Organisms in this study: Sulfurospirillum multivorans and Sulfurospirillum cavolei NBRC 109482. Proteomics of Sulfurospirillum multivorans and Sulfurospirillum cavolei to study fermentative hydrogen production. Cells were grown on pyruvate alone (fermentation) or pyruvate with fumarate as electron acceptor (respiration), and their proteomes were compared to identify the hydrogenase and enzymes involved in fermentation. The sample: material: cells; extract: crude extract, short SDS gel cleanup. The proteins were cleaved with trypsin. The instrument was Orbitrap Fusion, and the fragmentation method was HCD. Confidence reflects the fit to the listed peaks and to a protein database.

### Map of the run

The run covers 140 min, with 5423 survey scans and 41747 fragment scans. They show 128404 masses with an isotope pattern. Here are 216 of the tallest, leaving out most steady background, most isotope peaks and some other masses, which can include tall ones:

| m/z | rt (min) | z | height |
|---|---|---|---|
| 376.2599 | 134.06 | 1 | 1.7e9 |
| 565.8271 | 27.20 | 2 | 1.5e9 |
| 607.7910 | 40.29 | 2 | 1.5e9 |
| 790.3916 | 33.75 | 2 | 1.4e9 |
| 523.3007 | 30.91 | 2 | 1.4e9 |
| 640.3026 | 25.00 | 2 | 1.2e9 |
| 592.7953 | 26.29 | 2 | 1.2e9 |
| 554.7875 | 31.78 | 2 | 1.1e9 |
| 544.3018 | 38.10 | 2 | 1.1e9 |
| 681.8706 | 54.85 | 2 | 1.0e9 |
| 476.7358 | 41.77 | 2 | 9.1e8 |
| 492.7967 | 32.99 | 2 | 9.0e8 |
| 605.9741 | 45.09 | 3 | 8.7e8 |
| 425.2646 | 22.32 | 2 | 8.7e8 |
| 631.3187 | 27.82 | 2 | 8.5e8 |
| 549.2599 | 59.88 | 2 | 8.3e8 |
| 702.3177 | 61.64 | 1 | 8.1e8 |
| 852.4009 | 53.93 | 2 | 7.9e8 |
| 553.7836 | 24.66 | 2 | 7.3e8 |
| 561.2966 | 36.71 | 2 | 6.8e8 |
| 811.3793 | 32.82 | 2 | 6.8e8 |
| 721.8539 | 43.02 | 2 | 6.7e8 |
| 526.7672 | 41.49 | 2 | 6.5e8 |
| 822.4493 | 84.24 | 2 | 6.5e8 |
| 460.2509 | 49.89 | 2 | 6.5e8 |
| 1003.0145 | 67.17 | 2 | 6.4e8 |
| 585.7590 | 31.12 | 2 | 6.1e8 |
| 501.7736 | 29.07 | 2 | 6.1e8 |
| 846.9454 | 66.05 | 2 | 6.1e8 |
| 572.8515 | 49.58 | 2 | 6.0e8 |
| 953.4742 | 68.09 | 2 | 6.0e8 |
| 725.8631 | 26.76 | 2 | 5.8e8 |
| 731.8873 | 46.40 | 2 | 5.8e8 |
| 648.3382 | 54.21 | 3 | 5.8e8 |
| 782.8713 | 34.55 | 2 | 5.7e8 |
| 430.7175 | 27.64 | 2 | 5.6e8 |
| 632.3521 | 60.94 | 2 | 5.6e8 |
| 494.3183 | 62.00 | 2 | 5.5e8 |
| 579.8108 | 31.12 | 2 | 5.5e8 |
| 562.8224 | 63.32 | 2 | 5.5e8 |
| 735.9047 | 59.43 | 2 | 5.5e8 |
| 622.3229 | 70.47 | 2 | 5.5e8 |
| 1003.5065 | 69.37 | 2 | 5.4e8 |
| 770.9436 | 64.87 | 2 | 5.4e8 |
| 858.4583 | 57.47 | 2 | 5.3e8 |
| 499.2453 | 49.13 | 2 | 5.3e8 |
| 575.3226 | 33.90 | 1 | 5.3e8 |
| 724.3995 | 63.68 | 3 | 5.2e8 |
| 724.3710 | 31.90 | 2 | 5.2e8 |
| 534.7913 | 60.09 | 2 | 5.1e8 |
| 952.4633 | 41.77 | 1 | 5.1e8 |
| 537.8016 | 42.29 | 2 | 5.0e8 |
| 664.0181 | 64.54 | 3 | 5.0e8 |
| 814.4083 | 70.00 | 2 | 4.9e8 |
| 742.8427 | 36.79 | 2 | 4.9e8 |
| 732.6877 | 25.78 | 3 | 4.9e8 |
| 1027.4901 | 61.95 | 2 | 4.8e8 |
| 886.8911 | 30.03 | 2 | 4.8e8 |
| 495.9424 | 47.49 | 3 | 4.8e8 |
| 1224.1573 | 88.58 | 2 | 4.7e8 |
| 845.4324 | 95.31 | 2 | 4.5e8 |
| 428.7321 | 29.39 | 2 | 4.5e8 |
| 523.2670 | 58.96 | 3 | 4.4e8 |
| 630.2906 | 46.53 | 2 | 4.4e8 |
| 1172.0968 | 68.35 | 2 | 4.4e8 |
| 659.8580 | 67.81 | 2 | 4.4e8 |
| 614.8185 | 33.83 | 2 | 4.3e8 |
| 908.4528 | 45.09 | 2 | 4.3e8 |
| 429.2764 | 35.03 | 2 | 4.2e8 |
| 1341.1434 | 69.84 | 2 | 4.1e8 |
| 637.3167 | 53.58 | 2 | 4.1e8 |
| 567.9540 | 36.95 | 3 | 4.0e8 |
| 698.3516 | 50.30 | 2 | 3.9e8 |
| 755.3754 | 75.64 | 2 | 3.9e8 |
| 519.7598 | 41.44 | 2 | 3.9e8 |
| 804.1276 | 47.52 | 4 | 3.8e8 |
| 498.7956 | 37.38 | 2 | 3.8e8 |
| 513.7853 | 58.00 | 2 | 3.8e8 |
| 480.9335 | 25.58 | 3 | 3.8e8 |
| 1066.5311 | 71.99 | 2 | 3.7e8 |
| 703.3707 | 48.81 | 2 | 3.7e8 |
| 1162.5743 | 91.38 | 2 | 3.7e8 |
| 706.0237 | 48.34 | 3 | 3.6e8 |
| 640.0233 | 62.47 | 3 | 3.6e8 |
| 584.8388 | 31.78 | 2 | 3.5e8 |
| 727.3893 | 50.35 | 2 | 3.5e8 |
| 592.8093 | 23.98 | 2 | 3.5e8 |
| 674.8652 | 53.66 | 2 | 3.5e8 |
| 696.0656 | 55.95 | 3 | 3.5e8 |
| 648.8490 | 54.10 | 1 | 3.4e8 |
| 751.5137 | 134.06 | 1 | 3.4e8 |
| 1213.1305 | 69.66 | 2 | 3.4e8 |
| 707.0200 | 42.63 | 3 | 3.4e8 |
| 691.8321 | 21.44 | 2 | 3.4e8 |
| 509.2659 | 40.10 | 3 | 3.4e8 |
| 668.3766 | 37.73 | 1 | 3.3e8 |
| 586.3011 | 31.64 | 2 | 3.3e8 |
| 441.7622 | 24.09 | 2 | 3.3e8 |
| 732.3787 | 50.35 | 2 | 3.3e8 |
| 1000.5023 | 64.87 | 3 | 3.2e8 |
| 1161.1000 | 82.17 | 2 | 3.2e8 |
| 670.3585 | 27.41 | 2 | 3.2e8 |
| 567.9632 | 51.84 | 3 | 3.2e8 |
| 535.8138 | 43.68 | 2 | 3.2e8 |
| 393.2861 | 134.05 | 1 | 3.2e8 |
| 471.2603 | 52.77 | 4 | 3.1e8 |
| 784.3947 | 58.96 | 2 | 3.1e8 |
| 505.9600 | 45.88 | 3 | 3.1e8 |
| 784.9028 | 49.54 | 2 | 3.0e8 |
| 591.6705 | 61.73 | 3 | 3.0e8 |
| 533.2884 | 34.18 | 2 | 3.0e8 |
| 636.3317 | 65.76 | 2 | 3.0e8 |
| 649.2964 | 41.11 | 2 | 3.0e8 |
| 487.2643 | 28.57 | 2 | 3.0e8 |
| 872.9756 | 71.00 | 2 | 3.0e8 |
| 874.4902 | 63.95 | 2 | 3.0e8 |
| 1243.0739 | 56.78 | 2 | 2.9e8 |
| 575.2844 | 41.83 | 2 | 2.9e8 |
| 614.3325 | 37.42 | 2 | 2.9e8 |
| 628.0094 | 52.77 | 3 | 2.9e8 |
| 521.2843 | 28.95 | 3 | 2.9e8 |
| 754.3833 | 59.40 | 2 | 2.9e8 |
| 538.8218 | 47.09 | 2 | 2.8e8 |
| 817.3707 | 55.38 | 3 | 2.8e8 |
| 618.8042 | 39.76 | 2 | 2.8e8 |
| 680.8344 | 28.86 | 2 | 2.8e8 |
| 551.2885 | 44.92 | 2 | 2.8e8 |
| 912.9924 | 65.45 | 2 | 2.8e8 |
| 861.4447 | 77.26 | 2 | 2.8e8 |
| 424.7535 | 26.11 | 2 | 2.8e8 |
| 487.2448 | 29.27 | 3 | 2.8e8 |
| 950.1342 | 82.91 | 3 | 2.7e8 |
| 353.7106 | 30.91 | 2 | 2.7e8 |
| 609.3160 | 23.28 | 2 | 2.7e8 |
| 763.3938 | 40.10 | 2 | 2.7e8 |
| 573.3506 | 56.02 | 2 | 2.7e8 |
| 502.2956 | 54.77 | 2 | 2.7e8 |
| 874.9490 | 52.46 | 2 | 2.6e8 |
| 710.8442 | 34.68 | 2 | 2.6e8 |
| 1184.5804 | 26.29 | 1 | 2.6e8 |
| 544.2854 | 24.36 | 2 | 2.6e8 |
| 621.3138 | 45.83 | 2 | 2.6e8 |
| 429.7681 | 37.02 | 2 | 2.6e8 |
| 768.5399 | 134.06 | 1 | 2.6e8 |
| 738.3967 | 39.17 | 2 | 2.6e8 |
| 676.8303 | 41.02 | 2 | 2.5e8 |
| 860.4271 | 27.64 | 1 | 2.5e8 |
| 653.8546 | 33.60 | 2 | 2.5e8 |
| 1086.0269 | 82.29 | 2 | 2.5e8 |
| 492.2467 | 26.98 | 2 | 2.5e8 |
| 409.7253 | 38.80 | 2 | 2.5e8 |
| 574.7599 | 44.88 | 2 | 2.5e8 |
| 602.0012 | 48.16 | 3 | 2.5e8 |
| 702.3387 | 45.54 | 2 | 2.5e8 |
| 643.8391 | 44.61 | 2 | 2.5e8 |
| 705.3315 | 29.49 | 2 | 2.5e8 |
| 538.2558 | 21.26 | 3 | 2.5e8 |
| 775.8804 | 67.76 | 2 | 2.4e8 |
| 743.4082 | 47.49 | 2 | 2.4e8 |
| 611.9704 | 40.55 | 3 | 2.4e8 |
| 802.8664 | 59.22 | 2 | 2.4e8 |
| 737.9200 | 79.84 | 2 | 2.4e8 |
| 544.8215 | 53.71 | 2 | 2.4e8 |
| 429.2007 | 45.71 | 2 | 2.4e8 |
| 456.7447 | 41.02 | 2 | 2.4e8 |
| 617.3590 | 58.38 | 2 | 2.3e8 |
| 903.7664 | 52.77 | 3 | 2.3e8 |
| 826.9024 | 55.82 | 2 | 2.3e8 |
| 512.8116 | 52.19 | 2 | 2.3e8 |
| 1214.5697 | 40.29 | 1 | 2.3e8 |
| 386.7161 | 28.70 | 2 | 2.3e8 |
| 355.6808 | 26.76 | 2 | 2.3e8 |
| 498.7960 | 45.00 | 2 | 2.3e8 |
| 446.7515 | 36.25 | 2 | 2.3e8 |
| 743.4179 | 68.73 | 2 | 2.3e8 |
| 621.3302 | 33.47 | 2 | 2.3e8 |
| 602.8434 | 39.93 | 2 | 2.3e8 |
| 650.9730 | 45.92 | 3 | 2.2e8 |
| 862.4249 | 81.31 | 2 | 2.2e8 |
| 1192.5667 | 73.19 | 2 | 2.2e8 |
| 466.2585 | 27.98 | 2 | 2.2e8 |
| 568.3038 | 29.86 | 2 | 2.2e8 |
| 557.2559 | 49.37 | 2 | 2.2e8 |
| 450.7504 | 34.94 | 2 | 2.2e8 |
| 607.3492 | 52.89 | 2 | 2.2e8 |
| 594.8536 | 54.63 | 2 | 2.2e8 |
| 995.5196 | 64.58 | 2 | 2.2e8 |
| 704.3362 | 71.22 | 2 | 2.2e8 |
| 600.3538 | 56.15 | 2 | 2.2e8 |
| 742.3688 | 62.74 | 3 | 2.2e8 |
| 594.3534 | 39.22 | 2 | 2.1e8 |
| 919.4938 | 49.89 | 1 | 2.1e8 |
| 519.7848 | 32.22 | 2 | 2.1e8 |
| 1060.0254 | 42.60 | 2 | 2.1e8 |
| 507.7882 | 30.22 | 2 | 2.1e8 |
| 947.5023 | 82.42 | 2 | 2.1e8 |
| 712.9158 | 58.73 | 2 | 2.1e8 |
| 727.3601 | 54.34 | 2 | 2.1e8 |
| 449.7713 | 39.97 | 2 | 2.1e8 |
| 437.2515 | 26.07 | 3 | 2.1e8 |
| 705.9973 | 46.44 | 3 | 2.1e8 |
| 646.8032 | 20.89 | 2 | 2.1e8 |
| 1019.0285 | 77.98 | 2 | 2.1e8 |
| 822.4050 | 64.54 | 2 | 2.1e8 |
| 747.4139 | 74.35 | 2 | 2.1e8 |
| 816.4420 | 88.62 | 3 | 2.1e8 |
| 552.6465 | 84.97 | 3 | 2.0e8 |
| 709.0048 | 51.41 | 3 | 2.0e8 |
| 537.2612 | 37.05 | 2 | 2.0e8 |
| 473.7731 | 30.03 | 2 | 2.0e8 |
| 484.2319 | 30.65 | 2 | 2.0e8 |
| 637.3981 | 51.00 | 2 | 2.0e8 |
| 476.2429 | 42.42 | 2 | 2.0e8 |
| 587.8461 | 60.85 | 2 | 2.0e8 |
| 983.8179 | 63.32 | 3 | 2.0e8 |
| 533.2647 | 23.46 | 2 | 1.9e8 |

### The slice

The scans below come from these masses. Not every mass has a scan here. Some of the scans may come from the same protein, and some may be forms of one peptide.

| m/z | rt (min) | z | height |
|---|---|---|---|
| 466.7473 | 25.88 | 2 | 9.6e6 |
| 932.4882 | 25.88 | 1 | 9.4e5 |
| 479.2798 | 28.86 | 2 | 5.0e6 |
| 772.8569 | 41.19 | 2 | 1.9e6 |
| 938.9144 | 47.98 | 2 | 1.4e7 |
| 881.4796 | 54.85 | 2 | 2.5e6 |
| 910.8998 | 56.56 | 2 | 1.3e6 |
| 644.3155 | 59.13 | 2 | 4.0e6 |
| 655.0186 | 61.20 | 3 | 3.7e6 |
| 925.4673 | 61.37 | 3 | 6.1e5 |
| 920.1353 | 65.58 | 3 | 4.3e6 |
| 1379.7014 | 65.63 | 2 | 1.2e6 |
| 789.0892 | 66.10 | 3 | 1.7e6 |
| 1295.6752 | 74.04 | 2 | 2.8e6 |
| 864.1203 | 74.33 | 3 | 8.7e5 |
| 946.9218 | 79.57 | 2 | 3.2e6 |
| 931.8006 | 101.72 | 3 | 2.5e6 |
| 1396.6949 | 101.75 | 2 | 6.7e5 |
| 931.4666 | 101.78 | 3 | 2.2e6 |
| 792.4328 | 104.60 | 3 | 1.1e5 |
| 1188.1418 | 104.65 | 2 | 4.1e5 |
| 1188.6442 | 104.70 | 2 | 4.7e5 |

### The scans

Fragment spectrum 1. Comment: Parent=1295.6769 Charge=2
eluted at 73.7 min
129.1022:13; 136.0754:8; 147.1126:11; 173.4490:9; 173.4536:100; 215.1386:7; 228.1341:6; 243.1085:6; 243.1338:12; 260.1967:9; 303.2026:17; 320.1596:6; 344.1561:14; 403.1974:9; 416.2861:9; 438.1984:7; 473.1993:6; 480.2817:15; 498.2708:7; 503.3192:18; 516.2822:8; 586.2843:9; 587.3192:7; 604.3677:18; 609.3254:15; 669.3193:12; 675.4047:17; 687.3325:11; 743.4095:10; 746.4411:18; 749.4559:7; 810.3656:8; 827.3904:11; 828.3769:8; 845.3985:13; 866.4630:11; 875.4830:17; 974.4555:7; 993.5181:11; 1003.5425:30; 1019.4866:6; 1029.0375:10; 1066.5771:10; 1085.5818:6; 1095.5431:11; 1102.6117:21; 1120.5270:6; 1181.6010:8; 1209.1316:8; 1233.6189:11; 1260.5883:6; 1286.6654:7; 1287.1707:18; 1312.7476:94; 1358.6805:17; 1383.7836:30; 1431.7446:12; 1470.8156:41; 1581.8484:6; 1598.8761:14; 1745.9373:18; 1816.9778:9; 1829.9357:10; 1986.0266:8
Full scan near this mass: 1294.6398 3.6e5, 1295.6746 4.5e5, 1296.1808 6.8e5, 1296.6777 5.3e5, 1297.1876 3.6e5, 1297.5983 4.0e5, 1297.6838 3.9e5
Shortlist:
- IETNQTSAFQSAPIVQEAATSLGVK: 99%
From: Membrane protein (SMUL_0227, A0AA86AJQ4)
Fragment annotation: 147.1126 [y1], 303.2026 [y3], 416.2861 [y4], 503.3192 [y5], 604.3677 [y6], 675.4047 [y7], 746.4411 [y8], 875.4830 [y9], 1003.5425 [y10], 1102.6117 [y11], 1312.7476 [y13], 1383.7836 [y14], 1470.8156 [y15], 1598.8761 [y16], 1745.9373 [y17], 1816.9778 [y18], 243.1338 [b2], 586.2843 [b5], 687.3325 [b6], 845.3985 [b8], 1120.5270 [b10], 129.1022 [y1-H2O], 1085.5818 [y11-NH3], 1581.8484 [y16-NH3], 669.3193 [b6-H2O], 827.3904 [b8-H2O], 828.3769 [b8-NH3], 974.4555 [b9-H2O], 1260.5883 [b12-H2O], 215.1386 [a2], 1286.6654 [p-H2O++], 228.1341 [VQ internal], 243.1085 [NQ internal], 344.1561 [TNQ internal], 473.1993 [ETNQ internal], 1287.1707 [p-H2O++ iso1]

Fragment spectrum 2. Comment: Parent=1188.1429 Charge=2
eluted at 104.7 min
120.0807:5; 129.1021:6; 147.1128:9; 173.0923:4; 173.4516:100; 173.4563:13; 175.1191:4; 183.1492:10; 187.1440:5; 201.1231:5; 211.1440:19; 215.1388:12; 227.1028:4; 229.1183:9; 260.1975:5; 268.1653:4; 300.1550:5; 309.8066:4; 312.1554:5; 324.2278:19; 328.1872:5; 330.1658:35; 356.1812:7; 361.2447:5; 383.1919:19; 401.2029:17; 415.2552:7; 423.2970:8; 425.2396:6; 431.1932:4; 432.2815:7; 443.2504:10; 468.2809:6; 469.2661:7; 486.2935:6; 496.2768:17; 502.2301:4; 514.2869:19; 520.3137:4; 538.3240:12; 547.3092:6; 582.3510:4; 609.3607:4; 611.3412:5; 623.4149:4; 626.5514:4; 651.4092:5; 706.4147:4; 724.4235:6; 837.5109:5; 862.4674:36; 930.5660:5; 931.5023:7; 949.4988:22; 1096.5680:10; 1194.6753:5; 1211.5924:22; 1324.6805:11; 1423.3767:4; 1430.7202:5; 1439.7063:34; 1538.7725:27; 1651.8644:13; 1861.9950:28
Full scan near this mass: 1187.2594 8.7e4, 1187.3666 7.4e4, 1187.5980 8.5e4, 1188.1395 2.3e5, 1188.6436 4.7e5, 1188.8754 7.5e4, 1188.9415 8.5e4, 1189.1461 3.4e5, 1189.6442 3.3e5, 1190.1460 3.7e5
Shortlist:
- TLDLAPIIVDIDFSPAFDALTK: 98%
From: Membrane protein (SMUL_1606, A0AA86ALW6)
Fragment annotation: 147.1128 [y1], 361.2447 [y3], 432.2815 [y4], 547.3092 [y5], 862.4674 [y8], 949.4988 [y9], 1096.5680 [y10], 1211.5924 [y11], 1324.6805 [y12], 1439.7063 [y13], 1538.7725 [y14], 1651.8644 [y15], 1861.9950 [y17], 931.5023 [y17++], 215.1388 [b2], 330.1658 [b3], 443.2504 [b4], 514.2869 [b5], 611.3412 [b6], 724.4235 [b7], 837.5109 [b8], 129.1021 [y1-H2O], 415.2552 [y4-NH3], 312.1554 [b3-H2O], 425.2396 [b4-H2O], 496.2768 [b5-H2O], 706.4147 [b7-H2O], 187.1440 [a2], 486.2935 [a5], 183.1492 [PI-CO internal], 201.1231 [LD-CO internal], 211.1440 [PI internal], 229.1183 [LD internal], 300.1550 [DLA internal], 324.2278 [PII internal], 328.1872 [IVD internal], 401.2029 [DALT internal], 423.2970 [PIIV internal], 431.1932 [PAFD internal], 502.2301 [PAFDA internal], 538.3240 [PIIVD internal], 651.4092 [PIIVDI internal], 120.0807 [Imm-F]

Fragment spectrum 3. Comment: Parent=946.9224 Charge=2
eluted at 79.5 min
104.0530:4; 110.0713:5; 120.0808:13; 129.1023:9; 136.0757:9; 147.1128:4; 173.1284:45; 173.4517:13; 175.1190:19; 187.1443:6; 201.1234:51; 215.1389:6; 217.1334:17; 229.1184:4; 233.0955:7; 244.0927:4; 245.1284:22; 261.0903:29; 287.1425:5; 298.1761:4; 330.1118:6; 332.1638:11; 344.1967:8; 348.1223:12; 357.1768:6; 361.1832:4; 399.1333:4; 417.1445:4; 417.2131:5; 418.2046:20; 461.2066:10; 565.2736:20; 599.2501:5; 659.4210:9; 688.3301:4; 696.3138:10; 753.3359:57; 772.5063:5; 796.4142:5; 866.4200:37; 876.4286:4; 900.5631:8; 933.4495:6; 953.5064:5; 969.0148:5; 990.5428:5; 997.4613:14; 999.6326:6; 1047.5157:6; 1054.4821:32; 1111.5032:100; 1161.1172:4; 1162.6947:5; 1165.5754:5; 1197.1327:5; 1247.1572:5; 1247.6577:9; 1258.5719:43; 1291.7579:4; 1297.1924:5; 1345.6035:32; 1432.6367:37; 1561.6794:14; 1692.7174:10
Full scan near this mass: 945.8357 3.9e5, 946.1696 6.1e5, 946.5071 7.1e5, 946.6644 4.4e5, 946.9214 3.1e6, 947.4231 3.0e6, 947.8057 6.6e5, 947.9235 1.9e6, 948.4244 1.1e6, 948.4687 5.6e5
Shortlist:
- TVMESSFGGMLGMFGGER: 99%
From: Membrane protein (SMUL_1606, A0AA86ALW6)
Fragment annotation: 175.1190 [y1], 361.1832 [y3], 418.2046 [y4], 565.2736 [y5], 696.3138 [y6], 753.3359 [y7], 866.4200 [y8], 997.4613 [y9], 1054.4821 [y10], 1111.5032 [y11], 1258.5719 [y12], 1345.6035 [y13], 1432.6367 [y14], 1561.6794 [y15], 1692.7174 [y16], 201.1234 [b2], 332.1638 [b3], 461.2066 [b4], 173.1284 [a2], 233.0955 [ME-CO internal], 244.0927 [GGE internal], 261.0903 [ME internal], 330.1118 [MES-H2O internal], 348.1223 [MES internal], 104.0530 [Imm-M], 120.0808 [Imm-F]

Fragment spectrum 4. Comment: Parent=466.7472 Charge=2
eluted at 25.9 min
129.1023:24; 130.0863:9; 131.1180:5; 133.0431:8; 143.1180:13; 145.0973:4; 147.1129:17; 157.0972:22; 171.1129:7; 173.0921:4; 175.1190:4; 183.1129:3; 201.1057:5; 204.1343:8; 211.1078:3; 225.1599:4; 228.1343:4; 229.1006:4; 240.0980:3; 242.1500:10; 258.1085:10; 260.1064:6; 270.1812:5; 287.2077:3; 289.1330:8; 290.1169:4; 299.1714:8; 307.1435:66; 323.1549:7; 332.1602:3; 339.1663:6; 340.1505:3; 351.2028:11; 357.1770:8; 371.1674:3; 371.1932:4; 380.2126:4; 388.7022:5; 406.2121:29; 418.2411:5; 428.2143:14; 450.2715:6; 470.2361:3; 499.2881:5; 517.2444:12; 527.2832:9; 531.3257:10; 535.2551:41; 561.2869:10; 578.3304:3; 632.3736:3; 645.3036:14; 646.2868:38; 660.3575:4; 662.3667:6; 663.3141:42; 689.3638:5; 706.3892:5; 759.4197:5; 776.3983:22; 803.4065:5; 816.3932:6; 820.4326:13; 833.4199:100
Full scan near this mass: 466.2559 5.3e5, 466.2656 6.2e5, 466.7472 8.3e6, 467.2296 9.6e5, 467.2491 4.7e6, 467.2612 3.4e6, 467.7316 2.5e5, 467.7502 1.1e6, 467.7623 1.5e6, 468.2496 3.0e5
Shortlist:
- VGLQEVC[+57.0215]K: 99%
From: Membrane protein (SMUL_0227, A0AA86AJQ4)
Fragment annotation: 147.1129 [y1], 307.1435 [y2], 406.2121 [y3], 535.2551 [y4], 663.3141 [y5], 332.1602 [y5++], 776.3983 [y6], 388.7022 [y6++], 833.4199 [y7], 157.0972 [b2], 270.1812 [b3], 527.2832 [b5], 130.0863 [y1-NH3], 289.1330 [y2-H2O], 290.1169 [y2-NH3], 517.2444 [y4-H2O], 645.3036 [y5-H2O], 646.2868 [y5-NH3], 323.1549 [y5-H2O++], 816.3932 [y7-NH3], 129.1023 [a2], 499.2881 [a5], 143.1180 [GL-CO internal], 171.1129 [GL internal], 240.0980 [QE-H2O internal], 242.1500 [LQ internal], 258.1085 [QE internal], 260.1064 [VC[+57.0215] internal], 299.1714 [GLQ internal], 339.1663 [QEV-H2O internal], 357.1770 [QEV internal], 371.1932 [LQE internal], 428.2143 [GLQE internal], 133.0431 [Imm-C(cam)]
Likely interfering peptide: INQQVFGK (2+, m/z 467.26): 204.1343 [y2], 228.1343 [b2], 351.2028 [y3], 450.2715 [y4], 578.3304 [y5], 706.3892 [y6], 820.4326 [y7]

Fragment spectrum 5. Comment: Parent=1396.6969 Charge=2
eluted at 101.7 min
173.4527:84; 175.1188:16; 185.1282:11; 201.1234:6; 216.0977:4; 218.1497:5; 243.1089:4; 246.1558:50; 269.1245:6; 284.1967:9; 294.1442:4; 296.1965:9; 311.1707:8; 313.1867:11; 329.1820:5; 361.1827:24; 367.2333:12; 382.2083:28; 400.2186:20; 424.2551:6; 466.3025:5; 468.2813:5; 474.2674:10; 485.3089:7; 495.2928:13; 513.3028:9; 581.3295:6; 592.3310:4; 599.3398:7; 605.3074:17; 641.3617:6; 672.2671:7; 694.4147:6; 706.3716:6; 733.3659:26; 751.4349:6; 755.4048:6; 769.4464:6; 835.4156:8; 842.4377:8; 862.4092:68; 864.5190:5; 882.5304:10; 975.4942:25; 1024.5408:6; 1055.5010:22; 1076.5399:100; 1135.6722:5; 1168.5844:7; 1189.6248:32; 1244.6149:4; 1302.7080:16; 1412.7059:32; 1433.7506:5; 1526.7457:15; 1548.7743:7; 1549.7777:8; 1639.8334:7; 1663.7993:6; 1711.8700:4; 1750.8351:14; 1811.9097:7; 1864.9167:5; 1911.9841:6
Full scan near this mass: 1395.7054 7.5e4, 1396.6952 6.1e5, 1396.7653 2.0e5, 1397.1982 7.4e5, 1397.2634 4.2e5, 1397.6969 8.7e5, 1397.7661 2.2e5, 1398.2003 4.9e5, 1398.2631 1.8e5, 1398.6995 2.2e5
Shortlist:
- IAQSIQNSSLSDDMLITIEQMIDAR: 99%
From: Membrane protein (SMUL_1606, A0AA86ALW6)
Fragment annotation: 175.1188 [y1], 246.1558 [y2], 361.1827 [y3], 474.2674 [y4], 605.3074 [y5], 733.3659 [y6], 862.4092 [y7], 975.4942 [y8], 1076.5399 [y9], 1189.6248 [y10], 1302.7080 [y11], 1433.7506 [y12], 1548.7743 [y13], 1663.7993 [y14], 1750.8351 [y15], 185.1282 [b2], 313.1867 [b3], 400.2186 [b4], 513.3028 [b5], 641.3617 [b6], 755.4048 [b7], 842.4377 [b8], 1244.6149 [b12], 382.2083 [b4-H2O], 495.2928 [b5-H2O], 1024.5408 [b10-H2O], 485.3089 [a5], 201.1234 [SI internal], 216.0977 [QS internal], 243.1089 [QN internal], 311.1707 [QSI-H2O internal], 329.1820 [QSI internal], 1549.7777 [y13 iso1]
Likely interfering peptide: ALVLNSIGLVTALNPFIGYENSTSVAK (2+, m/z 1396.27): 218.1497 [y2], 284.1967 [b3], 592.3310 [y6], 706.3716 [y7], 835.4156 [y8], 1055.5010 [y10], 1168.5844 [y11], 1412.7059 [y13], 1526.7457 [y14], 1639.8334 [y15], 1811.9097 [y17]

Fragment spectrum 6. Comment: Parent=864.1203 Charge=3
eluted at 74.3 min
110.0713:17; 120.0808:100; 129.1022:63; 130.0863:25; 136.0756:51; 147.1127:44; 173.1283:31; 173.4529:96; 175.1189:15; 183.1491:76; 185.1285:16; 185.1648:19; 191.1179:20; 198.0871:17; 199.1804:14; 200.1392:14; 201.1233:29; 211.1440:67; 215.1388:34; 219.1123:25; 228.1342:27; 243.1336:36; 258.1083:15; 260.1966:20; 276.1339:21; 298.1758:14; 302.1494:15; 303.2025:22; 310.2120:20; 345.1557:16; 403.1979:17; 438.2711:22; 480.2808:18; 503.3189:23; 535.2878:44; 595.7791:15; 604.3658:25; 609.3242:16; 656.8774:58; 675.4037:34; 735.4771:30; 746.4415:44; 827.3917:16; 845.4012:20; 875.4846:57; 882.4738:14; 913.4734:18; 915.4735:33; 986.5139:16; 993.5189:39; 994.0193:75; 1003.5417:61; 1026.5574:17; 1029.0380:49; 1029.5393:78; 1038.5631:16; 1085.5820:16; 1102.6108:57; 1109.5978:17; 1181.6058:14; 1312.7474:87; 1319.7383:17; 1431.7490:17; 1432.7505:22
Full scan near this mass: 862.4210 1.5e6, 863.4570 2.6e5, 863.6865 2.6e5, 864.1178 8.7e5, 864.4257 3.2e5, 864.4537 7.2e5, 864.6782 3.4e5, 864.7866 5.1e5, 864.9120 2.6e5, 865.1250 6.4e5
Same neutral mass as scan 1, at another charge. Recurring here: scan 1's y5, y6, y7, y8, y9, y10, y11 and y13.
Shortlist:
- IETNQTSAFQSAPIVQEAATSLGVK: 99%
From: Membrane protein (SMUL_0227, A0AA86AJQ4)
Fragment annotation: 147.1127 [y1], 303.2025 [y3], 503.3189 [y5], 604.3658 [y6], 675.4037 [y7], 746.4415 [y8], 875.4846 [y9], 1003.5417 [y10], 1102.6108 [y11], 1312.7474 [y13], 656.8774 [y13++], 243.1336 [b2], 845.4012 [b8], 129.1022 [y1-H2O], 130.0863 [y1-NH3], 986.5139 [y10-NH3], 1085.5820 [y11-NH3], 994.0193 [y20-H2O++], 827.3917 [b8-H2O], 215.1388 [a2], 173.1283 [SL-CO internal], 183.1491 [PI-CO internal], 200.1392 [VQ-CO internal], 201.1233 [SL internal], 211.1440 [PI internal], 228.1342 [VQ internal], 258.1083 [QE internal], 276.1339 [FQ internal], 310.2120 [PIV internal], 438.2711 [PIVQ internal], 120.0808 [Imm-F]
Likely interfering peptide: FATTLAGVGGNAVHLDSLSAVEGYIK (3+, m/z 864.12): 219.1123 [b2], 260.1966 [y2], 480.2808 [y4], 609.3242 [y5], 1181.6058 [y11], 1431.7490 [y13]

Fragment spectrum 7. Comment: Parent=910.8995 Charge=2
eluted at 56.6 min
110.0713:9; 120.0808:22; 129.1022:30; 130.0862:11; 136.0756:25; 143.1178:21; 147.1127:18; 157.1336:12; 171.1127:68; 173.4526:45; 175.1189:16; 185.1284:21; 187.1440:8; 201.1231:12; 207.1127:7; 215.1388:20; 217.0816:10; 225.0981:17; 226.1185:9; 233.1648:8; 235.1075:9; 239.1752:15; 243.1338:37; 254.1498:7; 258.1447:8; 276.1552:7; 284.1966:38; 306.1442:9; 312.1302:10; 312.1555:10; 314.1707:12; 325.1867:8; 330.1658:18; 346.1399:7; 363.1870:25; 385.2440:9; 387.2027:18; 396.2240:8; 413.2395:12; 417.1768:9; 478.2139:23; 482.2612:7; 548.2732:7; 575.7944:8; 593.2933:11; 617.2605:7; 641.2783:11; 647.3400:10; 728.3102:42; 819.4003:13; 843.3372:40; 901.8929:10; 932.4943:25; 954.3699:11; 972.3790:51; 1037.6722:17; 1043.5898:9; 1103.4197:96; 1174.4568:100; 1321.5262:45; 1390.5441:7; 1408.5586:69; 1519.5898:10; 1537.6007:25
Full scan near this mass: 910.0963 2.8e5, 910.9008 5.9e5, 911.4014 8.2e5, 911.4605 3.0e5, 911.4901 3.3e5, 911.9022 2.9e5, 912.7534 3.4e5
Shortlist:
- VALESFAMEDSYDSEK: 99%
From: FMN reductase [NAD(P)H] (SMUL_3050, A0AA86AQ12)
Fragment annotation: 147.1127 [y1], 276.1552 [y2], 363.1870 [y3], 478.2139 [y4], 641.2783 [y5], 728.3102 [y6], 843.3372 [y7], 972.3790 [y8], 1103.4197 [y9], 1174.4568 [y10], 1321.5262 [y11], 1408.5586 [y12], 1537.6007 [y13], 171.1127 [b2], 284.1966 [b3], 413.2395 [b4], 647.3400 [b6], 129.1022 [y1-H2O], 130.0862 [y1-NH3], 258.1447 [y2-H2O], 954.3699 [y8-H2O], 1390.5441 [y12-H2O], 1519.5898 [y13-H2O], 482.2612 [b5-H2O], 143.1178 [a2], 385.2440 [a4], 901.8929 [p-H2O++], 157.1336 [AL-CO internal], 185.1284 [AL internal], 207.1127 [SF-CO internal], 215.1388 [LE-CO internal], 217.0816 [ES internal], 235.1075 [SF internal], 243.1338 [LE internal], 306.1442 [SFA internal], 312.1555 [LES-H2O internal], 314.1707 [ALE internal], 330.1658 [LES internal], 120.0808 [Imm-F], 136.0756 [Imm-Y]

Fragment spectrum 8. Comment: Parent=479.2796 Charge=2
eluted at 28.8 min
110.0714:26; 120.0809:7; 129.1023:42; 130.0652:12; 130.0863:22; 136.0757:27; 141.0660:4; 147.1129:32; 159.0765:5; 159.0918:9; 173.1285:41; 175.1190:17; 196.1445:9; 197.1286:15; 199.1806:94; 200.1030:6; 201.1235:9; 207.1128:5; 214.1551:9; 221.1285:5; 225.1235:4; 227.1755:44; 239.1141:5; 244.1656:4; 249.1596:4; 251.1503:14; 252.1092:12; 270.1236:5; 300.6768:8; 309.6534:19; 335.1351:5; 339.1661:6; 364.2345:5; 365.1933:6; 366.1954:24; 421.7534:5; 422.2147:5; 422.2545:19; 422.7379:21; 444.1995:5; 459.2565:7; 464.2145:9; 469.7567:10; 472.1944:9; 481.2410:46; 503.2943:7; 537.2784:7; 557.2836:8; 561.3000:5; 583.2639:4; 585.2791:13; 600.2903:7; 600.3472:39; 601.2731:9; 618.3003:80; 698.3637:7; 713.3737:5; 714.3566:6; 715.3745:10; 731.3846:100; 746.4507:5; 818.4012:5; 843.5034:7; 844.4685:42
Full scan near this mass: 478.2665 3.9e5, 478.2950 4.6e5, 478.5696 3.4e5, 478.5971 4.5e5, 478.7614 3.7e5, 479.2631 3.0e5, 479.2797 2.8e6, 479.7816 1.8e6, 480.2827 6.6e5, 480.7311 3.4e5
Shortlist:
- NLHGYLLK: 80%
- another sequence or form: 20%
From: Transcriptional regulator, AraC family (SMUL_2895, A0AA86ANT0), if the peptide is right
Fragment annotation: 147.1129 [y1], 843.5034 [y7], 422.2545 [y7++], 365.1933 [b3], 422.2147 [b4], 585.2791 [b5], 698.3637 [b6], 129.1023 [y1-H2O], 130.0863 [y1-NH3], 557.2836 [a5], 110.0714 [Imm-H], 136.0757 [Imm-Y]

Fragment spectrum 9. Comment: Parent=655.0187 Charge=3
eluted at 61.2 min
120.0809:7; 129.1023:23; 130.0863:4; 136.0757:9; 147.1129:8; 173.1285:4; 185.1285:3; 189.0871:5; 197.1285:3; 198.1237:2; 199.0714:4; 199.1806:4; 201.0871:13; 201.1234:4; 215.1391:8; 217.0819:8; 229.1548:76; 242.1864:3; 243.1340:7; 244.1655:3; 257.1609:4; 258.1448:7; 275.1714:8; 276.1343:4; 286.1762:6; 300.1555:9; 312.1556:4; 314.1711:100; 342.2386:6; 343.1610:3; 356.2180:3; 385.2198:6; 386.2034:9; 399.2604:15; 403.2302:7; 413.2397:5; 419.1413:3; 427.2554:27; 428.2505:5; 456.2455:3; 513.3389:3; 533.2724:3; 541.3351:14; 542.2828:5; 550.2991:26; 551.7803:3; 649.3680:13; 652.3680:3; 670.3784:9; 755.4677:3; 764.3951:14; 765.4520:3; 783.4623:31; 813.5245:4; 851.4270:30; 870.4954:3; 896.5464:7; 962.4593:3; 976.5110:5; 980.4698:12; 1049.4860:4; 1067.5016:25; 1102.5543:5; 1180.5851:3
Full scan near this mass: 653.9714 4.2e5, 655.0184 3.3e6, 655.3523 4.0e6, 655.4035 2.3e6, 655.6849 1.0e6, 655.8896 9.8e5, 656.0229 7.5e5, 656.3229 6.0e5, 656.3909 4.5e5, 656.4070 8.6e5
Shortlist:
- LKDAIIEISESDVFQQK: 90%
- LKDAIEIISESDVFQQK: 5%
Two adjacent residues could be the other way round.
From: Membrane protein (SMUL_1606, A0AA86ALW6)
Fragment annotation (first sequence): 147.1129 [y1], 275.1714 [y2], 403.2302 [y3], 550.2991 [y4], 649.3680 [y5], 764.3951 [y6], 851.4270 [y7], 980.4698 [y8], 1067.5016 [y9], 1180.5851 [y10], 242.1864 [b2], 428.2505 [b4], 541.3351 [b5], 783.4623 [b7], 896.5464 [b8], 129.1023 [y1-H2O], 130.0863 [y1-NH3], 257.1609 [y2-H2O], 258.1448 [y2-NH3], 385.2198 [y3-H2O], 386.2034 [y3-NH3], 533.2724 [y4-NH3], 962.4593 [y8-H2O], 1049.4860 [y9-H2O], 765.4520 [b7-H2O], 513.3389 [a5], 755.4677 [a7], 300.1555 [DAI internal], 356.2180 [IIE internal], 413.2397 [DAII internal], 419.1413 [SESD internal], 427.2554 [AIIE internal], 120.0809 [Imm-F]

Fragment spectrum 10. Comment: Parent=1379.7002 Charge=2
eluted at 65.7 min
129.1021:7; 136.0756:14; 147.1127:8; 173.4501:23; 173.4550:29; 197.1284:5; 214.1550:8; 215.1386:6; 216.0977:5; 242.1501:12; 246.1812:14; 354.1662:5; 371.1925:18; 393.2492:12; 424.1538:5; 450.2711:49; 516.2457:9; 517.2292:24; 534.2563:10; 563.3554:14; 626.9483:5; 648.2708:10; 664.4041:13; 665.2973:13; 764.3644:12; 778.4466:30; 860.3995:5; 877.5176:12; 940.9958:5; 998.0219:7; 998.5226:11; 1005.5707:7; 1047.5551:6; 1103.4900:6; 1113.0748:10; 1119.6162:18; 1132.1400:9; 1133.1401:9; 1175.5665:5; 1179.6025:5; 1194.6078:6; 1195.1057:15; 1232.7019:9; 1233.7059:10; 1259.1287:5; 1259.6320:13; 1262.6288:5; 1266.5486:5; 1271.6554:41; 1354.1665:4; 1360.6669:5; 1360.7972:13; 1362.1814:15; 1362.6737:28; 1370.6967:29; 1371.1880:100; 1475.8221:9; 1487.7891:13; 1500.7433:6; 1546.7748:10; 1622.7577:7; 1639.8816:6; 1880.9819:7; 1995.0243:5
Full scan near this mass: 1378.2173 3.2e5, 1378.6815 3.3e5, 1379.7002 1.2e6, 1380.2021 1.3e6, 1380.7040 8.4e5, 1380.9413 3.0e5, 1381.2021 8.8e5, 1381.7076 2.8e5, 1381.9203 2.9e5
Shortlist:
- QLEYMVNNQYDKLNQVNTLGFVK: 99%
From: Membrane protein (SMUL_0227, A0AA86AJQ4)
Fragment annotation: 147.1127 [y1], 246.1812 [y2], 393.2492 [y3], 450.2711 [y4], 563.3554 [y5], 664.4041 [y6], 778.4466 [y7], 877.5176 [y8], 1005.5707 [y9], 1119.6162 [y10], 1232.7019 [y11], 1360.7972 [y12], 1475.8221 [y13], 1880.9819 [y16], 940.9958 [y16++], 1995.0243 [y17], 998.0219 [y17++], 1047.5551 [y18++], 1113.0748 [y19++], 1194.6078 [y20++], 1259.1287 [y21++], 242.1501 [b2], 371.1925 [b3], 534.2563 [b4], 665.2973 [b5], 764.3644 [b6], 129.1021 [y1-H2O], 354.1662 [b3-NH3], 516.2457 [b4-H2O], 517.2292 [b4-NH3], 648.2708 [b5-NH3], 860.3995 [b7-H2O], 1103.4900 [b9-NH3], 1266.5486 [b10-NH3], 1622.7577 [b13-NH3], 214.1550 [a2], 1370.6967 [p-H2O++], 1371.1880 [p-NH3++], 197.1284 [TL-H2O internal], 215.1386 [TL internal], 216.0977 [NT internal], 424.1538 [EYM internal], 136.0756 [Imm-Y], 998.5226 [y17++ iso1], 1195.1057 [y20++ iso1], 1233.7059 [y11 iso1], 1259.6320 [y21++ iso1]

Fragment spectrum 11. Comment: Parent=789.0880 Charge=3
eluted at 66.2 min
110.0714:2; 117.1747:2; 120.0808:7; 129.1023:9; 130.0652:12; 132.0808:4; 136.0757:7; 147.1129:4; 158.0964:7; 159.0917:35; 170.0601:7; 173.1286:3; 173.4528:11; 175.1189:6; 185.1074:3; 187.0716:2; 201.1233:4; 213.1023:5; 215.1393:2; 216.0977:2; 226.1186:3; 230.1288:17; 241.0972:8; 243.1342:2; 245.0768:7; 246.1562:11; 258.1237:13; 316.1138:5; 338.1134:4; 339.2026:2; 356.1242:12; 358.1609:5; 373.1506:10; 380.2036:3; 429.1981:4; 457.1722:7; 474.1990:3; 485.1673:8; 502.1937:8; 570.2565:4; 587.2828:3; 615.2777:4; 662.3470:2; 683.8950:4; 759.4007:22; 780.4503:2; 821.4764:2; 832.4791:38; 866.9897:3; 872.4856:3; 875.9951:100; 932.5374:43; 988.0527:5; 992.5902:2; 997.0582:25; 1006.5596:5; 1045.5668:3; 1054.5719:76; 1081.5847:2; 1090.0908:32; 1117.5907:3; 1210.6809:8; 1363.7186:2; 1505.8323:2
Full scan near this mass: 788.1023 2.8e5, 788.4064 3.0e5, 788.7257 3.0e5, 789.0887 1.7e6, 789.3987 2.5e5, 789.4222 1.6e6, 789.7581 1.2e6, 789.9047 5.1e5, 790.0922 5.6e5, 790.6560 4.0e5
Shortlist:
- WADELSSPLRPQILPSSIEAR: 99%
From: Epoxyqueuosine reductase QueH (queH, A0AA86AIX0)
Fragment annotation: 175.1189 [y1], 246.1562 [y2], 662.3470 [y6], 759.4007 [y7], 380.2036 [y7++], 872.4856 [y8], 1210.6809 [y11], 683.8950 [y12++], 832.4791 [y15++], 875.9951 [y16++], 932.5374 [y17++], 997.0582 [y18++], 1054.5719 [y19++], 1090.0908 [y20++], 258.1237 [b2], 373.1506 [b3], 502.1937 [b4], 615.2777 [b5], 780.4503 [y14-NH3++], 866.9897 [y16-H2O++], 988.0527 [y18-H2O++], 1045.5668 [y19-H2O++], 1081.5847 [y20-NH3++], 230.1288 [a2], 474.1990 [a4], 587.2828 [a5], 173.1286 [LS-CO internal], 187.0716 [AD internal], 201.1233 [LS internal], 215.1393 [EL-CO internal], 226.1186 [PQ internal], 243.1342 [EL internal], 245.0768 [DE internal], 316.1138 [ADE internal], 339.2026 [PQI internal], 358.1609 [DEL internal], 429.1981 [ADEL internal], 159.0917 [Imm-W]

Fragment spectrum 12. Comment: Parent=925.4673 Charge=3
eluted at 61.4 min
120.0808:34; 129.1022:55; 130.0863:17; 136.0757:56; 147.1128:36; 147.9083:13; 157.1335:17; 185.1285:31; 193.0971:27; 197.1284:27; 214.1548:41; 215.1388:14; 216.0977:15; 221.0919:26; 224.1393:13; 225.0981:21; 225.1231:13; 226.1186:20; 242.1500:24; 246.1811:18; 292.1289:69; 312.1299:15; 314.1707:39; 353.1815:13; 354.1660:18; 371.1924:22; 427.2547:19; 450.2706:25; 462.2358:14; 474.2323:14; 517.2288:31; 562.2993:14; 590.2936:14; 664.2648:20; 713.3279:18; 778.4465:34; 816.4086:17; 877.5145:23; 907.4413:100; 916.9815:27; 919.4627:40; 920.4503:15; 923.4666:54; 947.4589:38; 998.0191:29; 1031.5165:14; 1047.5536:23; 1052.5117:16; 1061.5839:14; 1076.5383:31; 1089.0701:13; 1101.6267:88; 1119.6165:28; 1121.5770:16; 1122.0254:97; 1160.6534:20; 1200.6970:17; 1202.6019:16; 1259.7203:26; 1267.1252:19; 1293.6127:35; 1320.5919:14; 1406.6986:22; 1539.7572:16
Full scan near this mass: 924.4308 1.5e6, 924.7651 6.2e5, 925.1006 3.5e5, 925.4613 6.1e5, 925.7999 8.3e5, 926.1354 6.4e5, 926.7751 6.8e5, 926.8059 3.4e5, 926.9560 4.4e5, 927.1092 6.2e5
Against scan 10, this peptide measures about 15.99 Da heavier. Recurring here: scan 10's y1, y2, y4, y7, y8, y10, y17++ and y18++. Shifted by that mass, divided by the ion's charge: that scan's y20++ to 1202.6019, y21++ to 1267.1252.
Shortlist:
- QLEYM[+15.9949]VNNQYDKLNQVNTLGFVK: 99%
From: Membrane protein (SMUL_0227, A0AA86AJQ4)
Fragment annotation: 147.1128 [y1], 246.1811 [y2], 197.1284 [y3++], 450.2706 [y4], 778.4465 [y7], 877.5145 [y8], 1119.6165 [y10], 998.0191 [y17++], 1047.5536 [y18++], 1202.6019 [y20++], 1267.1252 [y21++], 242.1500 [b2], 371.1924 [b3], 129.1022 [y1-H2O], 130.0863 [y1-NH3], 224.1393 [b2-H2O], 225.1231 [b2-NH3], 353.1815 [b3-H2O], 354.1660 [b3-NH3], 517.2288 [b4-NH3], 664.2648 [b5-NH3], 214.1548 [a2], 919.4627 [p-H2O+++], 215.1388 [TL internal], 216.0977 [NT internal], 292.1289 [QY internal], 120.0808 [Imm-F], 136.0757 [Imm-Y]

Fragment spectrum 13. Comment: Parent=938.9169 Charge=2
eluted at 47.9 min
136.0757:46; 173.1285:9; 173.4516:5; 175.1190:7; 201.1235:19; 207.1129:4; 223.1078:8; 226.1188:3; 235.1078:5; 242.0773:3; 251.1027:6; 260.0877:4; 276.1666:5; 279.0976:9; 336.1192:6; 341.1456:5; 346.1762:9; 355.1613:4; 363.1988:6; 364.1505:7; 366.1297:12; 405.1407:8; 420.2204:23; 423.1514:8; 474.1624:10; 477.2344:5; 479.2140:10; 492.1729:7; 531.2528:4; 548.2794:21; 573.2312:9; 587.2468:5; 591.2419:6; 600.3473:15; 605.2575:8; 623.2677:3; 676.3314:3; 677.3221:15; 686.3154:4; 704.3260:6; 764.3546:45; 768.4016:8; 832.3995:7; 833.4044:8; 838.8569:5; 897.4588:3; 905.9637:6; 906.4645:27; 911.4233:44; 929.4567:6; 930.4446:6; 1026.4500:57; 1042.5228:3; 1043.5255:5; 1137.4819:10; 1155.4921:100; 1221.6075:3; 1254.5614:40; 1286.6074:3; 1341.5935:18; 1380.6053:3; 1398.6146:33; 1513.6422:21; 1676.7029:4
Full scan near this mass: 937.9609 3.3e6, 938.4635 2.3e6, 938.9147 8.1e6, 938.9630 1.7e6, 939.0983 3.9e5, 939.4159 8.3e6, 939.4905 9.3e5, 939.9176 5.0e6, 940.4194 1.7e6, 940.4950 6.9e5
Shortlist:
- LSYDGSVEDFSEQGSTR: 99%
From: Membrane protein (SMUL_0227, A0AA86AJQ4)
Fragment annotation: 175.1190 [y1], 276.1666 [y2], 363.1988 [y3], 420.2204 [y4], 548.2794 [y5], 677.3221 [y6], 764.3546 [y7], 911.4233 [y8], 1026.4500 [y9], 1155.4921 [y10], 1254.5614 [y11], 1341.5935 [y12], 1398.6146 [y13], 1513.6422 [y14], 1676.7029 [y15], 838.8569 [y15++], 201.1235 [b2], 479.2140 [b4], 623.2677 [b6], 531.2528 [y5-NH3], 1137.4819 [y10-H2O], 1380.6053 [y13-H2O], 346.1762 [b3-H2O], 605.2575 [b6-H2O], 704.3260 [b7-H2O], 173.1285 [a2], 223.1078 [SY-CO internal], 242.0773 [DGS-H2O internal], 251.1027 [SY internal], 260.0877 [DGS internal], 279.0976 [YD internal], 336.1192 [YDG internal], 366.1297 [SYD internal], 423.1514 [SYDG internal], 136.0757 [Imm-Y]
Likely interfering peptide: AYELLSHDIPTGTPM[+15.9949]GR (2+, m/z 937.46): 235.1078 [b2], 364.1505 [b3], 477.2344 [b4], 832.3995 [y8], 1042.5228 [b9]

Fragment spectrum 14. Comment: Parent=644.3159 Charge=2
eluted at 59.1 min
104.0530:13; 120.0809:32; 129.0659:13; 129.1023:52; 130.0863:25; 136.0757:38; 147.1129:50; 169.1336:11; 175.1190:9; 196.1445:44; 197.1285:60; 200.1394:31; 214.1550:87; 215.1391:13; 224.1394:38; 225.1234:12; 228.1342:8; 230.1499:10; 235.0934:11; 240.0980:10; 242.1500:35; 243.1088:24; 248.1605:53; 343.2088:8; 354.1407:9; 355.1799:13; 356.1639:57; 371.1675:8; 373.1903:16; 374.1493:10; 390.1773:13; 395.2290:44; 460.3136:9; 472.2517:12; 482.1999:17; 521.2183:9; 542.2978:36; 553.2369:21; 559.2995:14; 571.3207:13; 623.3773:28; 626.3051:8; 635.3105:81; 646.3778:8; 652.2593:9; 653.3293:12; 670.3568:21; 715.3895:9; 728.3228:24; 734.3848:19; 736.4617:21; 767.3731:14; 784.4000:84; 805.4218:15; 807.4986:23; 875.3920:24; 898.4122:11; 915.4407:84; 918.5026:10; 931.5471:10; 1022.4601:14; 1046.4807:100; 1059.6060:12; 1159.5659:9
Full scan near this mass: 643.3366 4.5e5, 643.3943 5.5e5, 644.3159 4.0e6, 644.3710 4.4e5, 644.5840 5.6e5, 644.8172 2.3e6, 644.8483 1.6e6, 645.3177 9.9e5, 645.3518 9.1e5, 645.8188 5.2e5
Shortlist:
- QLMMNQFFTK: 99%
From: Membrane protein (SMUL_1606, A0AA86ALW6)
Fragment annotation: 147.1129 [y1], 248.1605 [y2], 395.2290 [y3], 542.2978 [y4], 670.3568 [y5], 784.4000 [y6], 915.4407 [y7], 1046.4807 [y8], 1159.5659 [y9], 242.1500 [b2], 373.1903 [b3], 129.1023 [y1-H2O], 130.0863 [y1-NH3], 230.1499 [y2-H2O], 653.3293 [y5-NH3], 767.3731 [y6-NH3], 898.4122 [y7-NH3], 224.1394 [b2-H2O], 225.1234 [b2-NH3], 355.1799 [b3-H2O], 356.1639 [b3-NH3], 728.3228 [b6-H2O], 875.3920 [b7-H2O], 1022.4601 [b8-H2O], 214.1550 [a2], 635.3105 [p-H2O++], 243.1088 [NQ internal], 374.1493 [MNQ internal], 390.1773 [NQF internal], 521.2183 [MNQF internal], 104.0530 [Imm-M], 120.0809 [Imm-F]

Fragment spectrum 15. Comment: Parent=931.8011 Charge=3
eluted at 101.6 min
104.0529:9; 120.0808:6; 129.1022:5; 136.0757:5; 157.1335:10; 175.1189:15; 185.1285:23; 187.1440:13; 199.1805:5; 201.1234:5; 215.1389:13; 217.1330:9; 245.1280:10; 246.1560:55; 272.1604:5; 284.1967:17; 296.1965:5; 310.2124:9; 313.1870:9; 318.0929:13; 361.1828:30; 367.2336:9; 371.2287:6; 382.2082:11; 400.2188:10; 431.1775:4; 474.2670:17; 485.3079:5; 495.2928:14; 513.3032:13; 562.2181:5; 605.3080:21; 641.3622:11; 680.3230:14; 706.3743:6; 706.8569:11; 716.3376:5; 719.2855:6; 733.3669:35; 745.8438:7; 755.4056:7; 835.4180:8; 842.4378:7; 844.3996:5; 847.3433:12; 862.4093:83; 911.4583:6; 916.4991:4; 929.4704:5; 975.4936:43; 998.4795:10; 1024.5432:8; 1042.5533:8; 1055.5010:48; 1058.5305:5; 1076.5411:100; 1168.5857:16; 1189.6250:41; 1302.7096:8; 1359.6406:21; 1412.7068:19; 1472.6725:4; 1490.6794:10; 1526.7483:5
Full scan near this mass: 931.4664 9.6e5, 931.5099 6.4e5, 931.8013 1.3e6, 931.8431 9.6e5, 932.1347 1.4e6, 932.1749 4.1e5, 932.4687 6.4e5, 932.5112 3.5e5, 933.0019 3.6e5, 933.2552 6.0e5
Shortlist:
- IAQSIQNSSLSDDMLITIEQMIDAR as its M+1 isotope: 99%
From: Membrane protein (SMUL_1606, A0AA86ALW6)
Fragment annotation: 175.1189 [y1], 246.1560 [y2], 361.1828 [y3], 474.2670 [y4], 605.3080 [y5], 733.3669 [y6], 862.4093 [y7], 975.4936 [y8], 1076.5411 [y9], 1189.6250 [y10], 1302.7096 [y11], 185.1285 [b2], 313.1870 [b3], 400.2188 [b4], 513.3032 [b5], 641.3622 [b6], 755.4056 [b7], 842.4378 [b8], 929.4704 [b9], 1042.5533 [b10], 1359.6406 [b13], 1490.6794 [b14], 716.3376 [y6-NH3], 844.3996 [y7-H2O], 1058.5305 [y9-H2O], 382.2082 [b4-H2O], 495.2928 [b5-H2O], 911.4583 [b9-H2O], 1024.5432 [b10-H2O], 1472.6725 [b14-H2O], 157.1335 [a2], 485.3079 [a5], 187.1440 [IT-CO internal], 201.1234 [SI internal], 215.1389 [IT internal], 318.0929 [SDD internal], 431.1775 [LSDD internal], 104.0529 [Imm-M]

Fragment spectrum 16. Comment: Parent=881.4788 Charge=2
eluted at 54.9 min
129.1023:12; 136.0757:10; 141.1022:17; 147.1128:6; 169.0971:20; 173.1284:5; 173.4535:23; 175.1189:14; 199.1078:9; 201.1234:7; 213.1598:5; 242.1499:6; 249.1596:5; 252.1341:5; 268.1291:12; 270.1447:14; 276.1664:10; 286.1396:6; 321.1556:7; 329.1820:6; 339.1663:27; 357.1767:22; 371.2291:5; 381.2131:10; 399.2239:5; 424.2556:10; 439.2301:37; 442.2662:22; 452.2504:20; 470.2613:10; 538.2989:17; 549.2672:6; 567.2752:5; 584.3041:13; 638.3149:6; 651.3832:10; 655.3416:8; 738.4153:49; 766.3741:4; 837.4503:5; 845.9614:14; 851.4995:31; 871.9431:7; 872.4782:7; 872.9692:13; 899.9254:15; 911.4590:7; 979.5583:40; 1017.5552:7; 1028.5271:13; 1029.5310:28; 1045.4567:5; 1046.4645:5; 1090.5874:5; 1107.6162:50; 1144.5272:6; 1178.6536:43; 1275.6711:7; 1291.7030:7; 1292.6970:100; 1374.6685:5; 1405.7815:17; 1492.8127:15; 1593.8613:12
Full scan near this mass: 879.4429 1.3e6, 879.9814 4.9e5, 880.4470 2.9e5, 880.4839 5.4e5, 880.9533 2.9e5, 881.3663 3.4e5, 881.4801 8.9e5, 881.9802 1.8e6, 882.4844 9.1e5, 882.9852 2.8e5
Shortlist:
- APTSINAQQISLVYTR: 99%
From: FMN reductase [NAD(P)H] (SMUL_3050, A0AA86AQ12)
Fragment annotation: 175.1189 [y1], 276.1664 [y2], 439.2301 [y3], 538.2989 [y4], 651.3832 [y5], 738.4153 [y6], 851.4995 [y7], 979.5583 [y8], 1107.6162 [y9], 1178.6536 [y10], 1292.6970 [y11], 1405.7815 [y12], 1492.8127 [y13], 1593.8613 [y14], 845.9614 [y15++], 169.0971 [b2], 270.1447 [b3], 357.1767 [b4], 470.2613 [b5], 584.3041 [b6], 655.3416 [b7], 911.4590 [b9], 1090.5874 [y9-NH3], 1275.6711 [y11-NH3], 837.4503 [y15-NH3++], 252.1341 [b3-H2O], 339.1663 [b4-H2O], 452.2504 [b5-H2O], 567.2752 [b6-NH3], 638.3149 [b7-NH3], 766.3741 [b8-NH3], 141.1022 [a2], 242.1499 [a3], 329.1820 [a4], 442.2662 [a5], 872.4782 [p-H2O++], 872.9692 [p-NH3++], 173.1284 [SI-CO internal], 199.1078 [PT internal], 201.1234 [SI internal], 213.1598 [LV internal], 268.1291 [PTS-H2O internal], 286.1396 [PTS internal], 399.2239 [PTSI internal], 136.0757 [Imm-Y]

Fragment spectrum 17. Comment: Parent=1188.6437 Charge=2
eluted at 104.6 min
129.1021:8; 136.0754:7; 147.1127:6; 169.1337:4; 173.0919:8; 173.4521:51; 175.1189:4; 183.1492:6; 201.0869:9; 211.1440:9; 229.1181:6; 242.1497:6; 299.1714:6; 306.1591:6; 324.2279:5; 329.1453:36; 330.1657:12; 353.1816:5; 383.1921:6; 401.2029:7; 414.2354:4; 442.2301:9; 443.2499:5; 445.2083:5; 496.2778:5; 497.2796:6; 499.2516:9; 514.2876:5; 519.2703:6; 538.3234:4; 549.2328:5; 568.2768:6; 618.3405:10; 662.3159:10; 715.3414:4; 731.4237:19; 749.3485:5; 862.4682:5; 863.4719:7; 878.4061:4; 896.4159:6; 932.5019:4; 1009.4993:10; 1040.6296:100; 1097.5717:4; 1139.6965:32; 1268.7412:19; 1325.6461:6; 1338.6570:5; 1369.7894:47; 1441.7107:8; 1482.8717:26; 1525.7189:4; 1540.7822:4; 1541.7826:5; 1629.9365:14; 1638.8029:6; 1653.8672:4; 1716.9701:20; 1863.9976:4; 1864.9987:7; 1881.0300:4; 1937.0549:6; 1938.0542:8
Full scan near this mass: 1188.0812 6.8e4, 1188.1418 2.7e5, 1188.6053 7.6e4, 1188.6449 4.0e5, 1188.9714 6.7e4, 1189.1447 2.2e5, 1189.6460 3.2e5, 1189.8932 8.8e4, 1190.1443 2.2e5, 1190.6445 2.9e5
Shortlist:
- TLDLAPIIVDIDFSPAFDALTK as its M+1 isotope: 45%
- another sequence or form: 55%
From: Membrane protein (SMUL_1606, A0AA86ALW6), if the peptide is right
Fragment annotation: 147.1127 [y1], 862.4682 [y8], 330.1657 [b3], 443.2499 [b4], 514.2876 [b5], 129.1021 [y1-H2O], 496.2778 [b5-H2O], 863.4719 [y8 iso1]

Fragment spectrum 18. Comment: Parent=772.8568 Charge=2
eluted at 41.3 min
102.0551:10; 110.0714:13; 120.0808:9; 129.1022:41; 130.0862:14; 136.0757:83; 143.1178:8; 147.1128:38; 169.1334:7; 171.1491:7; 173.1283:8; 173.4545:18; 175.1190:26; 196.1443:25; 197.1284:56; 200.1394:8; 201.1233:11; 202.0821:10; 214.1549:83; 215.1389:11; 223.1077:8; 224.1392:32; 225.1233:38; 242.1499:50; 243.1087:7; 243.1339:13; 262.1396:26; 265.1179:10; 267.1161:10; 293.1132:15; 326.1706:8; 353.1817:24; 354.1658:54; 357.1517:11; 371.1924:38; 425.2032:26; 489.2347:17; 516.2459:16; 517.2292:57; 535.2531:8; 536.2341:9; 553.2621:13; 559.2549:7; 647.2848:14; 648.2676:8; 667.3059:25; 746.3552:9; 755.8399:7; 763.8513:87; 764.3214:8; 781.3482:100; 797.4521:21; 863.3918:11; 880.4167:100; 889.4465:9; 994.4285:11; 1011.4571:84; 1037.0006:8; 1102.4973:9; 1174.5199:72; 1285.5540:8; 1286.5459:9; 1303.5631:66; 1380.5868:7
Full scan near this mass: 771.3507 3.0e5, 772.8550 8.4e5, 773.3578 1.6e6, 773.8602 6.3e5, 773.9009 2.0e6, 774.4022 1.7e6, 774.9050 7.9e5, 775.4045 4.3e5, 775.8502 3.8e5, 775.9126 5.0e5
Relative to scan 10, this peptide measures about 1213.69 Da lighter. Shared peaks include that scan's b2, b3 and y1. Shifted by that mass: scan 10's y13 to 262.1396 (y2 here), y16 to 667.3059 (y5 here), y17 to 781.3482 (y6 here).
Shortlist:
- QLEYMVNNQYDK: 99%
From: Membrane protein (SMUL_0227, A0AA86AJQ4)
Fragment annotation: 147.1128 [y1], 262.1396 [y2], 425.2032 [y3], 553.2621 [y4], 667.3059 [y5], 781.3482 [y6], 880.4167 [y7], 1011.4571 [y8], 1174.5199 [y9], 1303.5631 [y10], 242.1499 [b2], 371.1924 [b3], 129.1022 [y1-H2O], 130.0862 [y1-NH3], 535.2531 [y4-H2O], 536.2341 [y4-NH3], 764.3214 [y6-NH3], 863.3918 [y7-NH3], 994.4285 [y8-NH3], 1285.5540 [y10-H2O], 1286.5459 [y10-NH3], 224.1392 [b2-H2O], 225.1233 [b2-NH3], 353.1817 [b3-H2O], 354.1658 [b3-NH3], 516.2459 [b4-H2O], 517.2292 [b4-NH3], 647.2848 [b5-H2O], 648.2676 [b5-NH3], 746.3552 [b6-H2O], 1102.4973 [b9-H2O], 1380.5868 [b11-H2O], 214.1549 [a2], 763.8513 [p-H2O++], 215.1389 [LE-CO internal], 243.1087 [NQ internal], 243.1339 [LE internal], 265.1179 [EY-CO internal], 293.1132 [EY internal], 357.1517 [NNQ internal], 102.0551 [Imm-E], 136.0757 [Imm-Y]

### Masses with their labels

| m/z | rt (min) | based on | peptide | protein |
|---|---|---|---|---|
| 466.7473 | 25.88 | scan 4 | VGLQEVC[+57.0215]K | Membrane protein (A0AA86AJQ4) |
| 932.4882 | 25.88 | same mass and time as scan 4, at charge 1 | VGLQEVC[+57.0215]K | Membrane protein (A0AA86AJQ4) |
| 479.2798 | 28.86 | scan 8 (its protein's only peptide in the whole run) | NLHGYLLK (uncertain) | Transcriptional regulator, AraC family (A0AA86ANT0), if the peptide is right (rests on one peptide) |
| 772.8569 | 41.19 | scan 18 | QLEYMVNNQYDK | Membrane protein (A0AA86AJQ4) |
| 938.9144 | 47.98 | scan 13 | LSYDGSVEDFSEQGSTR | Membrane protein (A0AA86AJQ4) |
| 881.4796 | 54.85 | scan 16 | APTSINAQQISLVYTR | FMN reductase [NAD(P)H] (A0AA86AQ12) |
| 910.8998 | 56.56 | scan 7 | VALESFAMEDSYDSEK | FMN reductase [NAD(P)H] (A0AA86AQ12) |
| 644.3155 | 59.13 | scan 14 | QLMMNQFFTK | Membrane protein (A0AA86ALW6) |
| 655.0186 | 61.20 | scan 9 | LKDAIIEISESDVFQQK | Membrane protein (A0AA86ALW6) |
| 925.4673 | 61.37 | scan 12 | QLEYM[+15.9949]VNNQYDKLNQVNTLGFVK | Membrane protein (A0AA86AJQ4) |
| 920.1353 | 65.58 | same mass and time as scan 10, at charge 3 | QLEYMVNNQYDKLNQVNTLGFVK | Membrane protein (A0AA86AJQ4) |
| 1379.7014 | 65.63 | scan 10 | QLEYMVNNQYDKLNQVNTLGFVK | Membrane protein (A0AA86AJQ4) |
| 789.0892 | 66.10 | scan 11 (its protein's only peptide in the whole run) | WADELSSPLRPQILPSSIEAR | queH (rests on one peptide) |
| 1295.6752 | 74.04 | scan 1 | IETNQTSAFQSAPIVQEAATSLGVK | Membrane protein (A0AA86AJQ4) |
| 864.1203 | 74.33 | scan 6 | IETNQTSAFQSAPIVQEAATSLGVK | Membrane protein (A0AA86AJQ4) |
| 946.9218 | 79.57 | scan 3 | TVMESSFGGMLGMFGGER | Membrane protein (A0AA86ALW6) |
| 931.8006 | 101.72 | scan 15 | IAQSIQNSSLSDDMLITIEQMIDAR as its M+1 isotope | Membrane protein (A0AA86ALW6) |
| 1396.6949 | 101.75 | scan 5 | IAQSIQNSSLSDDMLITIEQMIDAR | Membrane protein (A0AA86ALW6) |
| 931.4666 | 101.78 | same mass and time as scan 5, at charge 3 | IAQSIQNSSLSDDMLITIEQMIDAR | Membrane protein (A0AA86ALW6) |
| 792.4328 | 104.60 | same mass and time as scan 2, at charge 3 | TLDLAPIIVDIDFSPAFDALTK | Membrane protein (A0AA86ALW6) |
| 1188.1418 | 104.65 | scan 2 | TLDLAPIIVDIDFSPAFDALTK | Membrane protein (A0AA86ALW6) |
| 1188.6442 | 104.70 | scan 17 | TLDLAPIIVDIDFSPAFDALTK as its M+1 isotope (only a guess) | Membrane protein (A0AA86ALW6), if the peptide is right |

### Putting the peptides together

- Scans 1, 4, 6, 10, 12, 13 and 18: 5 peptides of Membrane protein (SMUL_0227, A0AA86AJQ4). These scans cover residues 11-18, 26-48, 133-157 and 266-282 of its 307 residues.
- Scans 2, 3, 5, 9, 14 and 15: 5 peptides of Membrane protein (SMUL_1606, A0AA86ALW6). These scans cover residues 78-87, 100-139 and 152-193 of its 236 residues. Scan 17 may belong here too.
- Scans 7 and 16: 2 peptides of FMN reductase [NAD(P)H] (SMUL_3050, A0AA86AQ12). These scans cover residues 38-53 and 179-194 of its 251 residues.